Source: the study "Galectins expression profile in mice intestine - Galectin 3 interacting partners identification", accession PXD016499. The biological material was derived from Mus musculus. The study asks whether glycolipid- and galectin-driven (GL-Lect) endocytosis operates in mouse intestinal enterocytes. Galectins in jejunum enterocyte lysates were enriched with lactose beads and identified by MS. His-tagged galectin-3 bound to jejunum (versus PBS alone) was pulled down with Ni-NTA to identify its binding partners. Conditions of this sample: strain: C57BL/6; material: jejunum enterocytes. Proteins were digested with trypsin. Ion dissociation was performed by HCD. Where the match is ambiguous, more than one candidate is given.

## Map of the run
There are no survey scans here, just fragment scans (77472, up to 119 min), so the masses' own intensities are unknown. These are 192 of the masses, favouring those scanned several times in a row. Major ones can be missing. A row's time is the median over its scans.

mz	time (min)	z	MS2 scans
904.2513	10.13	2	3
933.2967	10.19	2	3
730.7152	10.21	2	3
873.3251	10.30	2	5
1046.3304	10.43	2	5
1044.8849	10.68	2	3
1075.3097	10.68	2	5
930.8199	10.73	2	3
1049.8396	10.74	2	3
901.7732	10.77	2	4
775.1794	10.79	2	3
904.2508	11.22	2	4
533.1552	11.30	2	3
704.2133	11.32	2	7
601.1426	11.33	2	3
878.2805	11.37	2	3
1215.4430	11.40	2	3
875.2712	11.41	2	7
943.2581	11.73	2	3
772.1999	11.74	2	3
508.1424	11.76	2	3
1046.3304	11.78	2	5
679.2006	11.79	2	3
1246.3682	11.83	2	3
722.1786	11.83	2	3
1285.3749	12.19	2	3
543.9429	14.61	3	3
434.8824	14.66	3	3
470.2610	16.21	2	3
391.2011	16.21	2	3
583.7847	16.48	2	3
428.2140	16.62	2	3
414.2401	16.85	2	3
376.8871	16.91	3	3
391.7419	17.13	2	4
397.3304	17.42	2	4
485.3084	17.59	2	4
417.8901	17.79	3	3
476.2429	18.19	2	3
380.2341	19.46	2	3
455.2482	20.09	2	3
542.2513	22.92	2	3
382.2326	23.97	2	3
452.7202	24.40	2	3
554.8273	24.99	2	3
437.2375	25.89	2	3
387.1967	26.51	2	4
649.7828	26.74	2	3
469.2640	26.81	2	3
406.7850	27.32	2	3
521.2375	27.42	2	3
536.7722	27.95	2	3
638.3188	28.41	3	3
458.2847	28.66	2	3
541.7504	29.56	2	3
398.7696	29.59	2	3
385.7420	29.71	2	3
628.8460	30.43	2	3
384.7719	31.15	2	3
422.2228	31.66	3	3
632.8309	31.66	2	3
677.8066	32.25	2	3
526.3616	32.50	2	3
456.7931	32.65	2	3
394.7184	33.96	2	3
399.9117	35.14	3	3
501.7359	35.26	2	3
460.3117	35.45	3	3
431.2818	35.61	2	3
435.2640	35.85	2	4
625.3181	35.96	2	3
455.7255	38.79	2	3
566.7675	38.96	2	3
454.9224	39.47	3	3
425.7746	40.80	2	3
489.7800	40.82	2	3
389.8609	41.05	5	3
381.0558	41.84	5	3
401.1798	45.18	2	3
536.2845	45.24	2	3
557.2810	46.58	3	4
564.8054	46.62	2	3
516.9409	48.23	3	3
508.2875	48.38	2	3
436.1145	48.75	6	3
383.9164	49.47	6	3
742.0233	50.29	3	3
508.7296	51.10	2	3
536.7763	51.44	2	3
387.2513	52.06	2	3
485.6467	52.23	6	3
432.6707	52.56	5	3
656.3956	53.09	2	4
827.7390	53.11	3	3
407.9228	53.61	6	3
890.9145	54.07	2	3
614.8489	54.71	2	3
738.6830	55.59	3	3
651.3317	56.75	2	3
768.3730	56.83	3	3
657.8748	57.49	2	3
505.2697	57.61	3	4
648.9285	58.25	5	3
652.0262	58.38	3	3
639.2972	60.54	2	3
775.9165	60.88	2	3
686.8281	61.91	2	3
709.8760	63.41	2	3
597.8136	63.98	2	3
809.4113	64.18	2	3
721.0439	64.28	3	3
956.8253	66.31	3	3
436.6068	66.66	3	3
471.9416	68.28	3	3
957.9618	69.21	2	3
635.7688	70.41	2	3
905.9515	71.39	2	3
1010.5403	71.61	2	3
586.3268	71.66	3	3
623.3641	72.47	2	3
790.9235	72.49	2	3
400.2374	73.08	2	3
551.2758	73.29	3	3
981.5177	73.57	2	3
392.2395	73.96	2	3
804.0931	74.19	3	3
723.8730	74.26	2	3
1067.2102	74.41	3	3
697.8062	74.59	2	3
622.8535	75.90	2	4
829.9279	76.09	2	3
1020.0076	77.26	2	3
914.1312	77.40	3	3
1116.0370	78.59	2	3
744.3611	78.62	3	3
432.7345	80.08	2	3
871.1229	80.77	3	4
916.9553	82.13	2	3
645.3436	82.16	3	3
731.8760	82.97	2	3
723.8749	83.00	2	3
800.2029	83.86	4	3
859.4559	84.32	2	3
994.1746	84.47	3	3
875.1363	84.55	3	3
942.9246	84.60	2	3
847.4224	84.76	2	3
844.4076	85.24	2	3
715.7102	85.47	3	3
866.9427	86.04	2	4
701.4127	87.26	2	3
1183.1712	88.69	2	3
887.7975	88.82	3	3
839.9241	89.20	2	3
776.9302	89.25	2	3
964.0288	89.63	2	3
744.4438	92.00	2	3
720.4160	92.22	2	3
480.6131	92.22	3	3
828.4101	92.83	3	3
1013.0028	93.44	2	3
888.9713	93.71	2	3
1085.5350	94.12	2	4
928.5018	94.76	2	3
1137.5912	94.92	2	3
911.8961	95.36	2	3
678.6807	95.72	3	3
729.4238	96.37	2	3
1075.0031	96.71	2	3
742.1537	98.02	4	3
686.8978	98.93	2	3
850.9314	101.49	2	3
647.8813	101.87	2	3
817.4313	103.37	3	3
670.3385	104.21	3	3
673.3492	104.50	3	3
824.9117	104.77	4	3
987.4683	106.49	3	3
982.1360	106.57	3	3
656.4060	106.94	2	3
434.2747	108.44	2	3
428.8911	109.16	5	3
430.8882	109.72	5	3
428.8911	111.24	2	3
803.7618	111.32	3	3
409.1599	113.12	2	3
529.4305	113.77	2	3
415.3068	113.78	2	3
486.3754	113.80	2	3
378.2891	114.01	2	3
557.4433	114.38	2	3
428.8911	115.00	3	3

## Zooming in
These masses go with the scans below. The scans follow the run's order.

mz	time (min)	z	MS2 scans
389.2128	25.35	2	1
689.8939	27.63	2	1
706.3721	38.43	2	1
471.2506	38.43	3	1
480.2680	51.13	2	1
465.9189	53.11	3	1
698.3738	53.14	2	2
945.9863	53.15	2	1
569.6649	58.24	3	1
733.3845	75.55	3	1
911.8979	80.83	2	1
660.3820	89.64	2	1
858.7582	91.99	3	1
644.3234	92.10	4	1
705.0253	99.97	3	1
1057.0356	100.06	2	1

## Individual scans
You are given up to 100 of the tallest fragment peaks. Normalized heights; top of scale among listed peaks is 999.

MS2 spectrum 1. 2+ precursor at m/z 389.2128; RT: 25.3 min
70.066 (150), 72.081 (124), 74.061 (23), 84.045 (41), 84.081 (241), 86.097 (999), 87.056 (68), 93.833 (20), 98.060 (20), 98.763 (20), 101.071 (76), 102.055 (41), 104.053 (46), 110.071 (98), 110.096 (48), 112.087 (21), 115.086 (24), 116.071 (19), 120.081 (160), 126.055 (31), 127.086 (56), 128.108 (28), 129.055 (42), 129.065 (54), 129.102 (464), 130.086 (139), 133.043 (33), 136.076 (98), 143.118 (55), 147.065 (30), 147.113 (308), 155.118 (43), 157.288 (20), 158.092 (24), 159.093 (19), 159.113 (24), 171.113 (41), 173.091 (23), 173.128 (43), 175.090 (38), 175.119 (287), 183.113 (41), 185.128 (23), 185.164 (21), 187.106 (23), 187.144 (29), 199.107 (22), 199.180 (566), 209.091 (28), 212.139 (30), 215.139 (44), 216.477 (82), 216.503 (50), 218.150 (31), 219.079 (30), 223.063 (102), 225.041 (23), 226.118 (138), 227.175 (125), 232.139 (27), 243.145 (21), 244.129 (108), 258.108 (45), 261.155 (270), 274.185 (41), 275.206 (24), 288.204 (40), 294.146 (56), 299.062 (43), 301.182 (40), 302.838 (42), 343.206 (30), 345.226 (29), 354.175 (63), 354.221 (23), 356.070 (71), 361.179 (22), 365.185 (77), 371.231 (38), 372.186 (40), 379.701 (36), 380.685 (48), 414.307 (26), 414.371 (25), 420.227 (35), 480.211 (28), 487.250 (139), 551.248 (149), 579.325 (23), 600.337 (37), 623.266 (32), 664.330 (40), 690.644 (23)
Top hit: LLADAM[+15.9949]K
Confidence: very high
Marked peaks: 84.081 is immonium K-17 | 86.097 is immonium L/I | 104.053 is immonium M | 129.102 is y1-18 | 130.086 is y1-17 | 147.113 is y1 | 199.180 is a2 | 227.175 is b2 | 258.108 is ADA internal | 294.146 is y2 | 365.185 is y3 | 480.211 is y4 | 487.250 is y5-64 | 551.248 is y5 | 600.337 is y6-64 | 664.330 is y6

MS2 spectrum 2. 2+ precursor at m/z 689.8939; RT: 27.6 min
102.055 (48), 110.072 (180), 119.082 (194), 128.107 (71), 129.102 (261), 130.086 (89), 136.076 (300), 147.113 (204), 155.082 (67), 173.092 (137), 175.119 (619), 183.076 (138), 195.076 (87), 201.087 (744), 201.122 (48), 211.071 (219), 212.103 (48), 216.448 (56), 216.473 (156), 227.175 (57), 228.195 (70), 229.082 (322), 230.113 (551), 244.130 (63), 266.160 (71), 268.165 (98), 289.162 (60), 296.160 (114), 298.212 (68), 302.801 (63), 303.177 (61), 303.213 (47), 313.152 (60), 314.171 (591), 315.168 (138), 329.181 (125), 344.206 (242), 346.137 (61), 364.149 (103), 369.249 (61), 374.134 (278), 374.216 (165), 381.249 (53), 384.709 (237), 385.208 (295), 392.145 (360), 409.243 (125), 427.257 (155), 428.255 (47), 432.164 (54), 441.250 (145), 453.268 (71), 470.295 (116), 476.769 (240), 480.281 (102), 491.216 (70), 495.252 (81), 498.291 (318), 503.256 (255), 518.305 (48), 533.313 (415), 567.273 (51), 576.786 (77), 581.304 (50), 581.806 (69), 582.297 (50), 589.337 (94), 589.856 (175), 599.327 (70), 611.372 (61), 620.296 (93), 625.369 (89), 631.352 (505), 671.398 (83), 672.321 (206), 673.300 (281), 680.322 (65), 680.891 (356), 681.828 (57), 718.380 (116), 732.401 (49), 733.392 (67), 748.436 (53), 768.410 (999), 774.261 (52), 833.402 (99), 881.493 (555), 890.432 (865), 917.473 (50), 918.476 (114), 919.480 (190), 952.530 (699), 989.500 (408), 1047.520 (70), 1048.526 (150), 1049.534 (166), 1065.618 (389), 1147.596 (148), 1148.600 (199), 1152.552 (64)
Top hit: EAILAIHKEAQR
Confidence: very high
Marked peaks: 102.055 is a1 | 110.072 is immonium H | 173.092 is a2 | 175.119 is y1 | 183.076 is b2-18 | 201.087 is b2 | 227.175 is IL internal | 266.160 is HK internal | 296.160 is b3-18 | 298.212 is AIL internal | 303.177 is y2 | 314.171 is b3 | 329.181 is KEA internal | 369.249 is AILA internal | 374.216 is y3 | 384.709 is y6^2 | 409.243 is b4-18 | 427.257 is b4 | 441.250 is y7^2 | 470.295 is a5 | 476.769 is y8^2 | 480.281 is b5-18 | 498.291 is b5 | 503.256 is y4 | 533.313 is y9^2 | 589.856 is y10^2 | 611.372 is b6 | 625.369 is y11^2 | 631.352 is y5 | 680.891 is p-18^2 | 748.436 is b7 | 768.410 is y6 | 881.493 is y7 | 952.530 is y8 | 1065.618 is y9

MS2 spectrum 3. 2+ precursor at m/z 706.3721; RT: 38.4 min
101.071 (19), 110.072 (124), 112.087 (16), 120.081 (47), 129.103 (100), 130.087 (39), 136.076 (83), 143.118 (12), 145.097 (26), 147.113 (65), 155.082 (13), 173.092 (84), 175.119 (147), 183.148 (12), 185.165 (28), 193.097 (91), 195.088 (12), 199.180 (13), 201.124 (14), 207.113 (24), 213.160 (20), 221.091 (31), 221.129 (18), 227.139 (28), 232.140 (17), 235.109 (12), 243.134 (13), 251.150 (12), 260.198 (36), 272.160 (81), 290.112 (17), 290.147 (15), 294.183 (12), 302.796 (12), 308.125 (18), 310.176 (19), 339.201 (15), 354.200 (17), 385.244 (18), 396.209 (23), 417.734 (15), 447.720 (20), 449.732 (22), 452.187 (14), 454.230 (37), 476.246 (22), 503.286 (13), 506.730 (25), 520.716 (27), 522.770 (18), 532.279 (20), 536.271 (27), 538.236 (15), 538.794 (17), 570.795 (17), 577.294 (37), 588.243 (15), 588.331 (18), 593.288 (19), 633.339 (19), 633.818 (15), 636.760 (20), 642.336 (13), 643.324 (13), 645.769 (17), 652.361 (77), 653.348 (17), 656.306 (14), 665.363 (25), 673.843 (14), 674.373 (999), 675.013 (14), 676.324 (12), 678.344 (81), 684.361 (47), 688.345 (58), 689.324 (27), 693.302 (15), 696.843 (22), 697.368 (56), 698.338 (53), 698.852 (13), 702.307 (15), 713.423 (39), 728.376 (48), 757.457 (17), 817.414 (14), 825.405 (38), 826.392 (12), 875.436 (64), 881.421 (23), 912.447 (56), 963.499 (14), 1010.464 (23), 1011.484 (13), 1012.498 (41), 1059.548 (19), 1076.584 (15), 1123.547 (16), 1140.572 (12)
Top hit: TAVLETM[+15.9949]TAFRR
Confidence: high
Marked peaks: 112.087 is immonium R-17 | 120.081 is immonium F | 145.097 is a2 | 155.082 is b2-18 | 173.092 is b2 | 175.119 is y1 | 272.160 is b3 | 385.244 is b4 | 417.734 is y7-64^2 | 449.732 is y7^2 | 538.794 is y9-64^2 | 570.795 is y9^2 | 674.373 is p-64^2 | 697.368 is p-18^2 | 881.421 is y7-17 | 963.499 is y8-64 | 1010.464 is y8-17 | 1076.584 is y9-64 | 1123.547 is y9-17

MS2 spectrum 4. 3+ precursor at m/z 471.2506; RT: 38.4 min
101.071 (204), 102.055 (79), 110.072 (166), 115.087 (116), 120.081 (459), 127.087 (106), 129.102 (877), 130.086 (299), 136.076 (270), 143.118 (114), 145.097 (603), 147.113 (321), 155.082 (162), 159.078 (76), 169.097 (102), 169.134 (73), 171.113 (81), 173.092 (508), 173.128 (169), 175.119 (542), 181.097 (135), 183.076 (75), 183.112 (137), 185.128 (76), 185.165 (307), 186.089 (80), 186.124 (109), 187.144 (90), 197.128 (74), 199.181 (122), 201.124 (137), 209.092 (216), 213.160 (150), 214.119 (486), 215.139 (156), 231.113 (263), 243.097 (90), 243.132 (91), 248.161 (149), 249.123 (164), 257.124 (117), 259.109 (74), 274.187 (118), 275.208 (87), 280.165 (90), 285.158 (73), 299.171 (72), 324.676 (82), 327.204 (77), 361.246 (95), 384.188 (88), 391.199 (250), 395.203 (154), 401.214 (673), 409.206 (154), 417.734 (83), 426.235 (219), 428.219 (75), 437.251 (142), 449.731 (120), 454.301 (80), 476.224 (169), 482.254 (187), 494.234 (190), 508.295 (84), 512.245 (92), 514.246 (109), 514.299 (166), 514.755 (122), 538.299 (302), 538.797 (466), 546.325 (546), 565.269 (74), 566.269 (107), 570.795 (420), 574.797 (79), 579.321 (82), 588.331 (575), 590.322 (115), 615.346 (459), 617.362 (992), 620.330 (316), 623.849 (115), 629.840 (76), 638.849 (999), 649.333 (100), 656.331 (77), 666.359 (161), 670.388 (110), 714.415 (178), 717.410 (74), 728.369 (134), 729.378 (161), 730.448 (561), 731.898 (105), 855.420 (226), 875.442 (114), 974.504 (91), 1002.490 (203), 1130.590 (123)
The same neutral mass as scan 3, in a different charge state and at about the same time. The peaks in common include that scan's b2, y1, y7^2 and y9^2.
Top hit: TAVLETM[+15.9949]TAFRR
Confidence: very high
Marked peaks: 102.055 is immonium E | 120.081 is immonium F | 145.097 is a2 | 155.082 is b2-18 | 173.092 is b2 | 175.119 is y1 | 417.734 is y7-64^2 | 449.731 is y7^2 | 538.797 is y9-64^2 | 570.795 is y9^2 | 588.331 is y10-64^2 | 620.330 is y10^2

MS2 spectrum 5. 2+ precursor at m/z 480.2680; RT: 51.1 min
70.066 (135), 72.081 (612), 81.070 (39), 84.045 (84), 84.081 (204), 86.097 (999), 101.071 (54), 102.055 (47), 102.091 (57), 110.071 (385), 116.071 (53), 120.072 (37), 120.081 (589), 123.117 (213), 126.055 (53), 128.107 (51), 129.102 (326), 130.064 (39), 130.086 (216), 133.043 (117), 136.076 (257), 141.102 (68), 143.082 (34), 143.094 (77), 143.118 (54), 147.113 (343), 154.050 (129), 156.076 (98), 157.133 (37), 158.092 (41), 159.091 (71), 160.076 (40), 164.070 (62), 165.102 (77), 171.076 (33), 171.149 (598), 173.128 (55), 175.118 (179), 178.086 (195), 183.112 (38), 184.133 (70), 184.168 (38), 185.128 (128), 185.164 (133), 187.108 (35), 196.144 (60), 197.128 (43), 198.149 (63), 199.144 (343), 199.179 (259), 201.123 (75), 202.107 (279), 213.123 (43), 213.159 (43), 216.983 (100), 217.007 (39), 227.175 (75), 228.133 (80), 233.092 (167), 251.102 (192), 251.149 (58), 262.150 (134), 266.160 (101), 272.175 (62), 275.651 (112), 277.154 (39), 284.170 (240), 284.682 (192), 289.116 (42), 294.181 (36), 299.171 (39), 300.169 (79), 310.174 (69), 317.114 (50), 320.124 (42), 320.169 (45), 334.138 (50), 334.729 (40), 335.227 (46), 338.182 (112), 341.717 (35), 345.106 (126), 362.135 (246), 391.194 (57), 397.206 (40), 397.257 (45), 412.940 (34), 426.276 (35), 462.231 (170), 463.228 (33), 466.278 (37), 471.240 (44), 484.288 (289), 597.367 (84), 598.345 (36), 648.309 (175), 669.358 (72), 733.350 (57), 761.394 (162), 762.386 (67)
Top hit: VVLWAESR
Confidence: very high
Marked peaks: 72.081 is immonium V | 84.045 is immonium E-18 | 86.097 is immonium L/I | 102.055 is immonium E | 158.092 is y1-17 | 159.091 is immonium W | 171.149 is a2 | 175.118 is y1 | 199.144 is b2 | 262.150 is y2 | 391.194 is y3 | 462.231 is y4 | 648.309 is y5 | 761.394 is y6

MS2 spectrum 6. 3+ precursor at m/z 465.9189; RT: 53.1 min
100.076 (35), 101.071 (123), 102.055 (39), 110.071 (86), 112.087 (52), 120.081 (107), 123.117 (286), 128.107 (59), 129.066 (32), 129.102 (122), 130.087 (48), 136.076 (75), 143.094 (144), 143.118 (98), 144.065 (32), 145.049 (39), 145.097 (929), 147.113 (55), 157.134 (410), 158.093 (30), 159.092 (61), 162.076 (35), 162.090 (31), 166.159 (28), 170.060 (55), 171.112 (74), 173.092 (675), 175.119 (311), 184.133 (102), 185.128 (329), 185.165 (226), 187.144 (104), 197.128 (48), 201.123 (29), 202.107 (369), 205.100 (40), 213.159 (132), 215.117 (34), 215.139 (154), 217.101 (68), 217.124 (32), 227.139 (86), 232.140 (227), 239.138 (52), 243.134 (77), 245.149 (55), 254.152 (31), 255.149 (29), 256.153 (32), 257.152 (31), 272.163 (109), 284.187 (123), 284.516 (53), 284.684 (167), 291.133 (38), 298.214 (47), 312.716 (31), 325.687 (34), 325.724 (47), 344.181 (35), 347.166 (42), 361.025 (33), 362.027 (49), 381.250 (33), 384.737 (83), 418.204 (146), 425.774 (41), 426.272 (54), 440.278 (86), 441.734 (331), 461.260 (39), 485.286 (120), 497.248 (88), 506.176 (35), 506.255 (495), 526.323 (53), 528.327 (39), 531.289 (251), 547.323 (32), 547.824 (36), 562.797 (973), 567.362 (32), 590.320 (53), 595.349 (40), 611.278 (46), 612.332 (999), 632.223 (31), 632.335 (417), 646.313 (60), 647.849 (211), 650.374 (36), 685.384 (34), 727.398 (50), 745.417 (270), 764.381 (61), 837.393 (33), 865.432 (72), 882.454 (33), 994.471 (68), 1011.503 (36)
Compared with scan 3, the neutral mass is about 15.99 Da lighter. Shared peaks include that scan's b2, b3 and y1. Moved by the same mass, divided by the ion's charge: that scan's y7^2 to 441.734, y9^2 to 562.797.
Top hit: TAVLETMTAFRR
Confidence: very high
Marked peaks: 102.055 is immonium E | 112.087 is immonium R-17 | 120.081 is immonium F | 143.118 is AV-28 internal | 145.097 is a2 | 158.093 is y1-17 | 171.112 is AV internal | 173.092 is b2 | 175.119 is y1 | 185.165 is VL-28 internal | 213.159 is VL internal | 215.139 is LE-28 internal | 243.134 is LE internal | 254.152 is b3-18 | 272.163 is b3 | 325.687 is y5^2 | 344.181 is LET internal | 441.734 is y7^2 | 461.260 is y3-17 | 497.248 is y8-18^2 | 506.255 is y8^2 | 562.797 is y9^2 | 612.332 is y10^2 | 647.849 is y11^2 | 650.374 is y5 | 764.381 is y6-17 | 865.432 is y7-17 | 882.454 is y7 | 994.471 is y8-17 | 1011.503 is y8

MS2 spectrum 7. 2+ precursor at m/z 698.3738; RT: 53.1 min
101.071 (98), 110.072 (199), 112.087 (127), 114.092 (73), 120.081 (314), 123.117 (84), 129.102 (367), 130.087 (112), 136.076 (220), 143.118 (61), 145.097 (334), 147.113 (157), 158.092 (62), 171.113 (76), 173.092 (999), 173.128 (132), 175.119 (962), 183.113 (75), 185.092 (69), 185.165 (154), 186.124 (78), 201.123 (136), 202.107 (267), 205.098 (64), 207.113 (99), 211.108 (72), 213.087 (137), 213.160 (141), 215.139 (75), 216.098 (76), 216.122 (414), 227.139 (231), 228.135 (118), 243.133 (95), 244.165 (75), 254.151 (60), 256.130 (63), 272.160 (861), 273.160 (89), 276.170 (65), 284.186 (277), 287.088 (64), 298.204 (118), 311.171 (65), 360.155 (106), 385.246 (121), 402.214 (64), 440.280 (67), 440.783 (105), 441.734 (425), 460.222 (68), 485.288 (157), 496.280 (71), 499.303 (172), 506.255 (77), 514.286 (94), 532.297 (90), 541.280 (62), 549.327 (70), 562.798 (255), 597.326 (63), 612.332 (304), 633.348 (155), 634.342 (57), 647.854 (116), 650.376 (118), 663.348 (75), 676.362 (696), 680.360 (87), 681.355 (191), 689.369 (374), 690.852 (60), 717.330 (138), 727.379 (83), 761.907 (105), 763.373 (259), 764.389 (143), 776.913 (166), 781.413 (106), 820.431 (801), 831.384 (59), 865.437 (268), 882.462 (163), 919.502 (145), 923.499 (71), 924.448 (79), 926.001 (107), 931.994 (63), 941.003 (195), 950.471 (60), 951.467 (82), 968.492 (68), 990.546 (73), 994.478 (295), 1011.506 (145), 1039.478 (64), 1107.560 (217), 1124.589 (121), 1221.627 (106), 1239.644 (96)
Same neutral mass as scan 6, at another charge and at about the same time. Shared peaks include scan 6's y5, y7, y7^2, y8, y8^2, y9^2, y10^2 and y11^2.
Top hit: TAVLETMTAFRR
Confidence: very high
Marked peaks: 112.087 is immonium R-17 | 120.081 is immonium F | 143.118 is AV-28 internal | 145.097 is a2 | 158.092 is y1-17 | 171.113 is AV internal | 173.092 is b2 | 175.119 is y1 | 185.165 is VL-28 internal | 213.160 is VL internal | 215.139 is LE-28 internal | 243.133 is LE internal | 244.165 is a3 | 254.151 is b3-18 | 272.160 is b3 | 385.246 is b4 | 441.734 is y7^2 | 496.280 is b5-18 | 506.255 is y8^2 | 514.286 is b5 | 532.297 is y4-17 | 549.327 is y4 | 562.798 is y9^2 | 597.326 is b6-18 | 612.332 is y10^2 | 633.348 is y5-17 | 647.854 is y11^2 | 650.376 is y5 | 689.369 is p-18^2 | 764.389 is y6-17 | 781.413 is y6 | 865.437 is y7-17 | 882.462 is y7 | 994.478 is y8-17 | 1011.506 is y8 | 1107.560 is y9-17 | 1124.589 is y9 | 1221.627 is b11

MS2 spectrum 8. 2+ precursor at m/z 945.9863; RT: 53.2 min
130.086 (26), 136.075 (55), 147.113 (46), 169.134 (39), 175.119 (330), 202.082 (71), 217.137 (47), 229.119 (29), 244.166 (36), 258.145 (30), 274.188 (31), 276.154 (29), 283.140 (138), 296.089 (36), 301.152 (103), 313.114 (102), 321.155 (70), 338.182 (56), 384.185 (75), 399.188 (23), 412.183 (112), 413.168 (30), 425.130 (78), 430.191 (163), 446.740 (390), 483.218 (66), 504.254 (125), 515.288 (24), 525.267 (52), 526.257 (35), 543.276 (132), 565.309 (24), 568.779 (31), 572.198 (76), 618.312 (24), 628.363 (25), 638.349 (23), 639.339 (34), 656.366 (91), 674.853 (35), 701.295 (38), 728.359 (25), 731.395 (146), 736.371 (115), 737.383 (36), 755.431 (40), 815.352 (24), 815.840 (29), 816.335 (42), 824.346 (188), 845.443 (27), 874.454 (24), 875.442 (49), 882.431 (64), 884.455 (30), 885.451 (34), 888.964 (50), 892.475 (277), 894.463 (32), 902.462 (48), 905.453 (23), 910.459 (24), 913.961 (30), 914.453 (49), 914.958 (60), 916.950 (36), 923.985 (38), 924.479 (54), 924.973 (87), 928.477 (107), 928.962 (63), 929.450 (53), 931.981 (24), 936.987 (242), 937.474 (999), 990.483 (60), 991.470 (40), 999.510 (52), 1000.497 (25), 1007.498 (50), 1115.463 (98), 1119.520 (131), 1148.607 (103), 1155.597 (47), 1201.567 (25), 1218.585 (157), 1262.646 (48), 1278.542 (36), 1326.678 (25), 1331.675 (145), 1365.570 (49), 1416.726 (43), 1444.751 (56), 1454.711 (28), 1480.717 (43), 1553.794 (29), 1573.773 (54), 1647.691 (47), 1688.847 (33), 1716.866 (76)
Top hit: NSVELLVEDRGNQVYR
Confidence: very high
Marked peaks: 136.075 is immonium Y | 175.119 is y1 | 202.082 is b2 | 229.119 is VE internal | 283.140 is b3-18 | 301.152 is b3 | 321.155 is y2-17 | 338.182 is y2 | 412.183 is b4-18 | 413.168 is b4-17 | 430.191 is b4 | 504.254 is y8^2 | 525.267 is b5-18 | 526.257 is b5-17 | 543.276 is b5 | 565.309 is y4 | 568.779 is y9^2 | 618.312 is y10^2 | 628.363 is a6 | 638.349 is b6-18 | 639.339 is b6-17 | 656.366 is b6 | 674.853 is y11^2 | 731.395 is y12^2 | 736.371 is y6 | 755.431 is b7 | 845.443 is y14^2 | 875.442 is y7-17 | 884.455 is b8 | 885.451 is b8+i | 888.964 is y15^2 | 892.475 is y7 | 936.987 is p-18^2 | 937.474 is p-17^2 | 990.483 is y8-17 | 999.510 is b9 | 1007.498 is y8 | 1119.520 is y9-17 | 1155.597 is b10 | 1218.585 is y10-17 | 1326.678 is b12 | 1331.675 is y11-17 | 1444.751 is y12-17 | 1454.711 is b13 | 1553.794 is b14 | 1573.773 is y13-17 | 1688.847 is a15 | 1716.866 is b15

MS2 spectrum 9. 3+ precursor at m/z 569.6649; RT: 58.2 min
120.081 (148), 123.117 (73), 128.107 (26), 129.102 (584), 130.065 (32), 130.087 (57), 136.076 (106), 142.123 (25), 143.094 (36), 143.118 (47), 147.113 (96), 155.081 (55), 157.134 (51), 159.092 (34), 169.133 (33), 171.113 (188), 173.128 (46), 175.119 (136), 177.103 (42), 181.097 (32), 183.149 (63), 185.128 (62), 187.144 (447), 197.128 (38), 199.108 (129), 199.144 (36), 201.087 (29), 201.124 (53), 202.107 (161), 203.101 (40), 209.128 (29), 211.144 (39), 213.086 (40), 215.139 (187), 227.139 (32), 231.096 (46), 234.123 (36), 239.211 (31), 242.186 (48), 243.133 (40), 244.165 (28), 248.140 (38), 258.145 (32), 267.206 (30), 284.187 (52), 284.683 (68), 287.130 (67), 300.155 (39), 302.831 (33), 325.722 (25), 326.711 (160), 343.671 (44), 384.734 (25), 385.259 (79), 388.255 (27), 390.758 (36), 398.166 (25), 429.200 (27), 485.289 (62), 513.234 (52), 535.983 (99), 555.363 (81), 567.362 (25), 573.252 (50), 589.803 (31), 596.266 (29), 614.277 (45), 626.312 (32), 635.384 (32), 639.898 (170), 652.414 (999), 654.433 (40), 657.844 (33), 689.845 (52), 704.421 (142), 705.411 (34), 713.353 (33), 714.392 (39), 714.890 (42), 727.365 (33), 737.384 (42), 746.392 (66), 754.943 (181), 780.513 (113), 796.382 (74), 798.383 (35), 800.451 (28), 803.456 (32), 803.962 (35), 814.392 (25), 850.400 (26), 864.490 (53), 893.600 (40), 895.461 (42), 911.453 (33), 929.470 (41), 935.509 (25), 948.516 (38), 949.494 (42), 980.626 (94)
Top hit: TPTEGGALSLKPGLPIR
Confidence: very high
Marked peaks: 171.113 is a2 | 175.119 is y1 | 181.097 is b2-18 | 199.108 is b2 | 300.155 is b3 | 326.711 is y6^2 | 385.259 is y3 | 390.758 is y7^2 | 429.200 is b4 | 513.234 is PTEGGA internal | 535.983 is y16^3 | 555.363 is y5 | 596.266 is b7-18 | 614.277 is b7 | 635.384 is y6-17 | 639.898 is y13^2 | 652.414 is y6 | 704.421 is y14^2 | 727.365 is b8 | 754.943 is y15^2 | 780.513 is y7 | 796.382 is b9-18 | 814.392 is b9 | 893.600 is y8 | 980.626 is y9

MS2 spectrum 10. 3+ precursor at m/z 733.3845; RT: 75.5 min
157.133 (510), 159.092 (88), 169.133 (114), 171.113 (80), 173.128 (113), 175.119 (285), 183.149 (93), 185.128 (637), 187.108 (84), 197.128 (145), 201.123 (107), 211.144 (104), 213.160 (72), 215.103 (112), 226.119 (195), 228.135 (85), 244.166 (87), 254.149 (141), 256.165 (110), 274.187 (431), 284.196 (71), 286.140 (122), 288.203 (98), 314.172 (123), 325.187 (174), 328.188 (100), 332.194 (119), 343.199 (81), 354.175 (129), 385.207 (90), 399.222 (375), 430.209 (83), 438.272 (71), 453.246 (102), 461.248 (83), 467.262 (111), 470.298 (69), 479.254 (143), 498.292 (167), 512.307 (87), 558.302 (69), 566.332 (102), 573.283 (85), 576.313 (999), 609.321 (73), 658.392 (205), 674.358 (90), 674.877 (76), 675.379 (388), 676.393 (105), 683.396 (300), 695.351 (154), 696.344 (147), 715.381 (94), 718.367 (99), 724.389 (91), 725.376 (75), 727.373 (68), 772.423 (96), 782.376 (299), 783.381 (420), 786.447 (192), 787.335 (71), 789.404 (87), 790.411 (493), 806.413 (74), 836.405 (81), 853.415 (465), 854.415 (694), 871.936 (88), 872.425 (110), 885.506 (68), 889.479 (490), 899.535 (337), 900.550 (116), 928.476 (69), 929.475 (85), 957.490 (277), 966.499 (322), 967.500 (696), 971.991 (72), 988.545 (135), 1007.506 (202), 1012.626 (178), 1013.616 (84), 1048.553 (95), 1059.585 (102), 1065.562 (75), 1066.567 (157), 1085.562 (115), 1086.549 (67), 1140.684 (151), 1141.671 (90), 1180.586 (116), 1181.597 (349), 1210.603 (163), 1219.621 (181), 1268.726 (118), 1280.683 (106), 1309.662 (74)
Top hit: ALASLMTYKC[+57.0215]AVVDVPFGGAK
Confidence: very high
Marked peaks: 157.133 is a2 | 185.128 is b2 | 201.123 is y2-17 | 256.165 is b3 | 314.172 is VVD internal | 325.187 is b4-18 | 332.194 is y4 | 343.199 is b4 | 385.207 is AVVD internal | 430.209 is C[+57.0215]AVV internal | 438.272 is b5-18 | 576.313 is y6 | 674.358 is y13^2 | 675.379 is y7 | 727.373 is p-18^3 | 790.411 is y8 | 806.413 is y15^2 | 871.936 is y16^2 | 889.479 is y9 | 928.476 is y17^2 | 971.991 is y18^2 | 988.545 is y10 | 1007.506 is y19^2 | 1059.585 is y11 | 1210.603 is b11 | 1219.621 is y12 | 1309.662 is b12
Probable second peptide in the scan: LAVDVIASSFGQTR, charge 2, m/z 732.40; its peaks: 175.119 is y1 | 284.196 is b3 | 399.222 is b4 | 461.248 is y4 | 498.292 is b5 | 695.351 is y6 | 782.376 is y7 | 853.415 is y8 | 966.499 is y9 | 1065.562 is y10

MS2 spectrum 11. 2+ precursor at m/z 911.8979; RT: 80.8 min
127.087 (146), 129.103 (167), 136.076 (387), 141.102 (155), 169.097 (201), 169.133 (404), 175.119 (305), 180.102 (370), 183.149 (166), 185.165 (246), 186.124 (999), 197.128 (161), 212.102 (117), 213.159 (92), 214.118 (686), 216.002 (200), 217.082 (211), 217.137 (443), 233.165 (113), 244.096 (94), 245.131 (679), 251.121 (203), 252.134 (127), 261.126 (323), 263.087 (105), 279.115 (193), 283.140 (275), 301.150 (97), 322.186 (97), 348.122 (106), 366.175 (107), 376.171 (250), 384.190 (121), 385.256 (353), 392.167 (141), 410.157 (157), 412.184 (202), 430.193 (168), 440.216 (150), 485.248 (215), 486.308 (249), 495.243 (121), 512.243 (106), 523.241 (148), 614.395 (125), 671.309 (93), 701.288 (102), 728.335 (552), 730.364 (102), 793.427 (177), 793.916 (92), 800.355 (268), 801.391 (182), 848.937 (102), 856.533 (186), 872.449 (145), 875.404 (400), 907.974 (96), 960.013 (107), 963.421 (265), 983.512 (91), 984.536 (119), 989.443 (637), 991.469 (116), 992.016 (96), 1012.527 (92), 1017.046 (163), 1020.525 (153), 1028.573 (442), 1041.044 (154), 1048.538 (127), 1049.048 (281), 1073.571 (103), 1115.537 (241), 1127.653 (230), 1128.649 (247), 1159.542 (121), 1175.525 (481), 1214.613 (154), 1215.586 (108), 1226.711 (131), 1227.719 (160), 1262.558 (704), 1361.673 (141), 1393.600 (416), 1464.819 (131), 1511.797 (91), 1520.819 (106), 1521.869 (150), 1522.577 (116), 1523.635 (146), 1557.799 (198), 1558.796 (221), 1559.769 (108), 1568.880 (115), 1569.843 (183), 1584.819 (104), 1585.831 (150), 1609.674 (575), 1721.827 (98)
Top hit: NVSEMSWNFGGEYFR
Confidence: very high
Marked peaks: 136.076 is immonium Y | 175.119 is y1 | 186.124 is a2 | 214.118 is b2 | 283.140 is b3-18 | 301.150 is b3 | 322.186 is y2 | 348.122 is SEM internal | 412.184 is b4-18 | 430.193 is b4 | 485.248 is y3 | 671.309 is y5 | 728.335 is y6 | 875.404 is y7 | 989.443 is y8 | 1175.525 is y9 | 1262.558 is y10 | 1393.600 is y11 | 1609.674 is y13

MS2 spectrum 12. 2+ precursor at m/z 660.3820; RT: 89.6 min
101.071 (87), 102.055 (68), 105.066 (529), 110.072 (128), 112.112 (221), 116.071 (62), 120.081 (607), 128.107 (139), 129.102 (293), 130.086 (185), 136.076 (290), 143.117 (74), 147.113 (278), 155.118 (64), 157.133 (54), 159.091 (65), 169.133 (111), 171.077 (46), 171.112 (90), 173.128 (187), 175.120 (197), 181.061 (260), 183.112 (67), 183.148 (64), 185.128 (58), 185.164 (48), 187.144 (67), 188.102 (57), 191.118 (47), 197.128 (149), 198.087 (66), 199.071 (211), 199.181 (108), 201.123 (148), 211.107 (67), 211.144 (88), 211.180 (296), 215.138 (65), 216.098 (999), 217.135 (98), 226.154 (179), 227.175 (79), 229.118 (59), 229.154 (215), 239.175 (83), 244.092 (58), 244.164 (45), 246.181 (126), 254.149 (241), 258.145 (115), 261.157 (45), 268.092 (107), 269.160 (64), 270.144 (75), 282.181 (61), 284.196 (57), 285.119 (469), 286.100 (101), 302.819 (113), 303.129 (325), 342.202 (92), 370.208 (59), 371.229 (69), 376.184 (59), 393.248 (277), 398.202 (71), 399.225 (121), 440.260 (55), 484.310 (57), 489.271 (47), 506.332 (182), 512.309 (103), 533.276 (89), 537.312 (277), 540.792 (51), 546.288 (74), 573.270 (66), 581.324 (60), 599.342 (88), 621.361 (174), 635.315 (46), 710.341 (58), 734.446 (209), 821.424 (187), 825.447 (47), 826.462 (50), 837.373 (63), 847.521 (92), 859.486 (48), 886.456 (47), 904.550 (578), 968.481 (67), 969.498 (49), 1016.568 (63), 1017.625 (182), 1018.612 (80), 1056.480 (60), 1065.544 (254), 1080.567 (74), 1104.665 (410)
Top hit: SQSLGLIDIFVK
Confidence: very high
Marked peaks: 101.071 is immonium Q | 120.081 is immonium F | 129.102 is y1-18 | 130.086 is y1-17 | 143.117 is LG-28 internal | 147.113 is y1 | 171.112 is LG internal | 173.128 is SL-28 internal | 183.112 is SL-18 internal | 188.102 is a2 | 198.087 is b2-18 | 199.071 is b2-17 | 199.181 is LI-28 internal | 201.123 is SL internal | 216.098 is b2 | 227.175 is LI internal | 229.118 is ID internal | 229.154 is y2-17 | 246.181 is y2 | 258.145 is SLG internal | 261.157 is IF internal | 284.196 is LGL internal | 285.119 is b3-18 | 286.100 is b3-17 | 303.129 is b3 | 342.202 is LID internal | 371.229 is SLGL internal | 376.184 is DIF internal | 393.248 is y3 | 398.202 is b4-18 | 399.225 is GLID internal | 489.271 is IDIF internal | 506.332 is y4 | 621.361 is y5 | 734.446 is y6 | 847.521 is y7 | 904.550 is y8 | 1017.625 is y9 | 1104.665 is y10

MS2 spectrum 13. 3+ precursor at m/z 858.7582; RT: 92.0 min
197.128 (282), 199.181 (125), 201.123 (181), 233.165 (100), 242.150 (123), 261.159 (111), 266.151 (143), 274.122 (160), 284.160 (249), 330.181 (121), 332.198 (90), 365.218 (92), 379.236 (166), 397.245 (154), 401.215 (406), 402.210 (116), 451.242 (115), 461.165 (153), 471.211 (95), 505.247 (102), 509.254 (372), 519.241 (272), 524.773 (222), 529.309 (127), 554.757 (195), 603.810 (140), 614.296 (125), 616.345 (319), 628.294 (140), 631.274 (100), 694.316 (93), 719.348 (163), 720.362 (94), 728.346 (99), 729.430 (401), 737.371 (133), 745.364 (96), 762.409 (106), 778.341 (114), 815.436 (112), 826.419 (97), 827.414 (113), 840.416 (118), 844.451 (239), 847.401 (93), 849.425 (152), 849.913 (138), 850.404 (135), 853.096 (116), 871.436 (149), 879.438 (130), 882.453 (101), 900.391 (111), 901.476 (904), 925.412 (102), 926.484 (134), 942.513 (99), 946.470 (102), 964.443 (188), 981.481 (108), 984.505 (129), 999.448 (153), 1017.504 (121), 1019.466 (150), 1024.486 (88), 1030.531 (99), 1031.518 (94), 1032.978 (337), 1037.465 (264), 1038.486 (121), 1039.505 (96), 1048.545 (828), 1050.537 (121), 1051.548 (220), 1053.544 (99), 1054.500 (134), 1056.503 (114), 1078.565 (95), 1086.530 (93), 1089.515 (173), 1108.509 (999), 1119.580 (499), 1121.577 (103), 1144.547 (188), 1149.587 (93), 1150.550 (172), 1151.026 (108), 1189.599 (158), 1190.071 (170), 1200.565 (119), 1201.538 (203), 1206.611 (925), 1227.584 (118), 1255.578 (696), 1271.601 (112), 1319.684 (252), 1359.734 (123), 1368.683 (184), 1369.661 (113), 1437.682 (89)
Top hit: [+26.0157]-VASILHDDC[+57.0215]AFLSAFGDLSKPER
Confidence: moderate
Marked peaks: 197.128 is b2 | 201.123 is SI internal | 233.165 is FL-28 internal | 261.159 is FL internal | 266.151 is b3-18 | 284.160 is b3 | 332.198 is AFL internal | 365.218 is y6^2 | 379.236 is b4-18 | 397.245 is b4 | 401.215 is y3 | 451.242 is y8^2 | 519.241 is b9^2 | 524.773 is y9^2 | 529.309 is y4 | 554.757 is b10^2 | 603.810 is y11^2 | 616.345 is y5 | 628.294 is b11^2 | 719.348 is b13-18^2 | 728.346 is b13^2 | 729.430 is y6 | 762.409 is b7 | 827.414 is y7-17 | 840.416 is y15-18^2 | 844.451 is y7 | 849.425 is y15^2 | 853.096 is p-17^3 | 901.476 is y8 | 964.443 is y17^2 | 1019.466 is b9-18 | 1030.531 is y9-18 | 1031.518 is y9-17 | 1032.978 is y18^2 | 1037.465 is b9 | 1048.545 is y9 | 1089.515 is y19^2 | 1108.509 is b10 | 1119.580 is y10 | 1200.565 is b22^2 | 1206.611 is y11 | 1227.584 is a11 | 1255.578 is b11 | 1319.684 is y12 | 1368.683 is b12 | 1437.682 is b13-18

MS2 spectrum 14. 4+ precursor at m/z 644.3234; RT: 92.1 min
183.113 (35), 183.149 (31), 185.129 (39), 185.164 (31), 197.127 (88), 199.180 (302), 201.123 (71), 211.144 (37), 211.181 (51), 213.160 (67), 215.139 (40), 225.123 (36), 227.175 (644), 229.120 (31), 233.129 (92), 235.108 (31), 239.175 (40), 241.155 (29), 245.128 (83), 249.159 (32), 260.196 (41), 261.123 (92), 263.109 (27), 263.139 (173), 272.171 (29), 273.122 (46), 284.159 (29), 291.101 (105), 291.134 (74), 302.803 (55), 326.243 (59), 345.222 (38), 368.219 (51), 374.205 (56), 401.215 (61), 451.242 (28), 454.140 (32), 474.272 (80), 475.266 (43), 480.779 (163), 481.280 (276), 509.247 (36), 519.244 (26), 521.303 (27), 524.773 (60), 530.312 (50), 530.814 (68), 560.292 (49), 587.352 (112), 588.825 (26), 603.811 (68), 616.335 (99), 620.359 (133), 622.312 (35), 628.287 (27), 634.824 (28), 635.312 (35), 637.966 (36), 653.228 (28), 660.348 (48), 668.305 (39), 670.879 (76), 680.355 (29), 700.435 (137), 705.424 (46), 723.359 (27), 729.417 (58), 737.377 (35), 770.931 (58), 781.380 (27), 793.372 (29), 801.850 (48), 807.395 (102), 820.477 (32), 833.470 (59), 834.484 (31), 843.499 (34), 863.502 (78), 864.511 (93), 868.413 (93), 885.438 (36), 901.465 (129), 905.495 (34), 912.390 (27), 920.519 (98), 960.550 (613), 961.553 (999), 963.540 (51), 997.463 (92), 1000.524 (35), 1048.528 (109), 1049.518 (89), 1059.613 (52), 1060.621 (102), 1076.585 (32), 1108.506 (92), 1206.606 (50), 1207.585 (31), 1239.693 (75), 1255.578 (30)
Top hit: [+26.0157]-VASILHDDC[+57.0215]AFLSAFGDLSKPER
Confidence: very low
Marked peaks: 197.127 is b2 | 284.159 is b3 | 401.215 is y3 | 451.242 is y8^2 | 519.244 is b9^2 | 524.773 is y9^2 | 560.292 is y10^2 | 603.811 is y11^2 | 616.335 is y5 | 628.287 is b11^2 | 660.348 is y12^2 | 729.417 is y6 | 793.372 is y21^3 | 901.465 is y8 | 1048.528 is y9 | 1108.506 is b10 | 1206.606 is y11 | 1255.578 is b11

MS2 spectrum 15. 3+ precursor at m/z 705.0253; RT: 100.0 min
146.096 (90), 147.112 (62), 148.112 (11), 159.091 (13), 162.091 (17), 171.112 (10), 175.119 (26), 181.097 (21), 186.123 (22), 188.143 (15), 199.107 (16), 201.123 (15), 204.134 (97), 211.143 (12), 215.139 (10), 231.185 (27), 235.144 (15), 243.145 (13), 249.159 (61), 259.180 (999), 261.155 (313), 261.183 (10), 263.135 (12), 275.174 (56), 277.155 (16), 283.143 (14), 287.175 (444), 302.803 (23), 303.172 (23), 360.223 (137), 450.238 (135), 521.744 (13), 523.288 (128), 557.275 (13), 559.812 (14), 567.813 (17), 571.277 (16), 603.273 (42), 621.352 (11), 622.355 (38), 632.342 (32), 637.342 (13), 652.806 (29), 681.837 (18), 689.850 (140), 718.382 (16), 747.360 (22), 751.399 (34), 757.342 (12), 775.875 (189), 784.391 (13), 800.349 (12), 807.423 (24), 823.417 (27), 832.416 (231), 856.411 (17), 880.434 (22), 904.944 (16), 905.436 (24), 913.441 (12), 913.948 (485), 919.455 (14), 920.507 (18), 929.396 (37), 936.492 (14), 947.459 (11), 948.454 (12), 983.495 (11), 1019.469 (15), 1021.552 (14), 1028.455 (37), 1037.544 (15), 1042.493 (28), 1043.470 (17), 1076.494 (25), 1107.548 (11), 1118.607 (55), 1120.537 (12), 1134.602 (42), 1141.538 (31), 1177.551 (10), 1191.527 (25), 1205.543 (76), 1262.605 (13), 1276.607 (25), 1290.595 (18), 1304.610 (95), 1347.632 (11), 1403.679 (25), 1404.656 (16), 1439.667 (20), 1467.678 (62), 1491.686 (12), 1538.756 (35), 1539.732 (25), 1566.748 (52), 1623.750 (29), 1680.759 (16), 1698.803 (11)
Top hit: [+26.0157]-FLYLGDDRNIEEVYVGGK
Confidence: moderate
Marked peaks: 146.096 is a1 | 147.112 is y1 | 171.112 is LG internal | 186.123 is y2-18 | 204.134 is y2 | 243.145 is y3-18 | 249.159 is LY-28 internal | 259.180 is a2 | 261.155 is y3 | 277.155 is LY internal | 287.175 is b2 | 360.223 is y4 | 450.238 is b3 | 523.288 is y5 | 622.355 is y6 | 632.342 is y11^2 | 681.837 is b11^2 | 689.850 is y12^2 | 747.360 is y13^2 | 751.399 is y7 | 775.875 is y14^2 | 823.417 is y15-18^2 | 832.416 is y15^2 | 880.434 is y8 | 904.944 is y16-18^2 | 905.436 is y16-17^2 | 913.948 is y16^2 | 1120.537 is b9

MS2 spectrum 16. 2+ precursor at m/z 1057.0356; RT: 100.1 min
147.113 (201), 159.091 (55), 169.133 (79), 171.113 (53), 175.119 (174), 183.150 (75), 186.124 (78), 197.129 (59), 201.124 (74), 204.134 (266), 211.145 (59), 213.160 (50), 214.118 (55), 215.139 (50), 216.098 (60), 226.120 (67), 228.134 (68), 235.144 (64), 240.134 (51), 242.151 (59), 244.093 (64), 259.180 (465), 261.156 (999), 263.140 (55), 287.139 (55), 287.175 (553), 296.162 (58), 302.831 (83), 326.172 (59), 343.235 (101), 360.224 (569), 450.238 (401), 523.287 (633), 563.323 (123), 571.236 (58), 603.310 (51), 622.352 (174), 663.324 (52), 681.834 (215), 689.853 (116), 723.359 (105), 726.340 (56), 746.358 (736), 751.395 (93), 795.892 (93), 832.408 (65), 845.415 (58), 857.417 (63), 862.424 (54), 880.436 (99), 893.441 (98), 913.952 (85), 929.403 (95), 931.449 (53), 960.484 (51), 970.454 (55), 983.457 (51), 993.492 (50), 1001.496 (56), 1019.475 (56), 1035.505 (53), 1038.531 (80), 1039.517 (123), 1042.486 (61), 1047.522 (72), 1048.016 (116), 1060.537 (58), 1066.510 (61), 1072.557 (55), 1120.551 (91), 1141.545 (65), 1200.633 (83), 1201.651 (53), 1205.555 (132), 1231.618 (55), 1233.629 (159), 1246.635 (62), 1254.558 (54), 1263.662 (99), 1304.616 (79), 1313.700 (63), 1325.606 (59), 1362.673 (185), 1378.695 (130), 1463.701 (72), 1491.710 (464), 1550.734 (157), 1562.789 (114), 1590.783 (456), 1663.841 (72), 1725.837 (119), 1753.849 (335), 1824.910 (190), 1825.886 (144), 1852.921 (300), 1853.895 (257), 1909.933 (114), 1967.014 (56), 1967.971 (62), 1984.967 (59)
Top hit: [+26.0157]-FLYLGDDRNIEEVYVGGK
Confidence: moderate
Marked peaks: 147.113 is y1 | 171.113 is LG internal | 186.124 is y2-18 | 204.134 is y2 | 214.118 is VGG internal | 228.134 is NI internal | 235.144 is VY-28 internal | 259.180 is a2 | 261.156 is y3 | 263.140 is VY internal | 287.175 is b2 | 360.224 is y4 | 450.238 is b3 | 523.287 is y5 | 563.323 is b4 | 622.352 is y6 | 681.834 is b11^2 | 689.853 is y12^2 | 746.358 is b12^2 | 751.395 is y7 | 795.892 is b13^2 | 832.408 is y15^2 | 862.424 is y8-18 | 880.436 is y8 | 913.952 is y16^2 | 1048.016 is p-18^2 | 1120.551 is b9 | 1233.629 is b10 | 1246.635 is y11-17 | 1263.662 is y11 | 1362.673 is b11 | 1378.695 is y12 | 1491.710 is b12 | 1550.734 is y14 | 1562.789 is a13 | 1590.783 is b13 | 1663.841 is y15 | 1725.837 is a14 | 1753.849 is b14 | 1824.910 is a15 | 1852.921 is b15 | 1909.933 is b16

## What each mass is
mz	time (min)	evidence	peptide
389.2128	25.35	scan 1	LLADAM[+15.9949]K
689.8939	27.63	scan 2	EAILAIHKEAQR
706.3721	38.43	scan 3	TAVLETM[+15.9949]TAFRR
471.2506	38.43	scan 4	TAVLETM[+15.9949]TAFRR
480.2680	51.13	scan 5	VVLWAESR
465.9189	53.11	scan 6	TAVLETMTAFRR
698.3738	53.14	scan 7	TAVLETMTAFRR
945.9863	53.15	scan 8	NSVELLVEDRGNQVYR
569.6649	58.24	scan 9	TPTEGGALSLKPGLPIR
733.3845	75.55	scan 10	ALASLMTYKC[+57.0215]AVVDVPFGGAK
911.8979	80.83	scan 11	NVSEMSWNFGGEYFR
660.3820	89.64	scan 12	SQSLGLIDIFVK
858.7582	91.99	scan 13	[+26.0157]-VASILHDDC[+57.0215]AFLSAFGDLSKPER (uncertain)
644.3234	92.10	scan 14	[+26.0157]-VASILHDDC[+57.0215]AFLSAFGDLSKPER (only a guess)
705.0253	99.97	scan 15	[+26.0157]-FLYLGDDRNIEEVYVGGK (uncertain)
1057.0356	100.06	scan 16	[+26.0157]-FLYLGDDRNIEEVYVGGK (uncertain)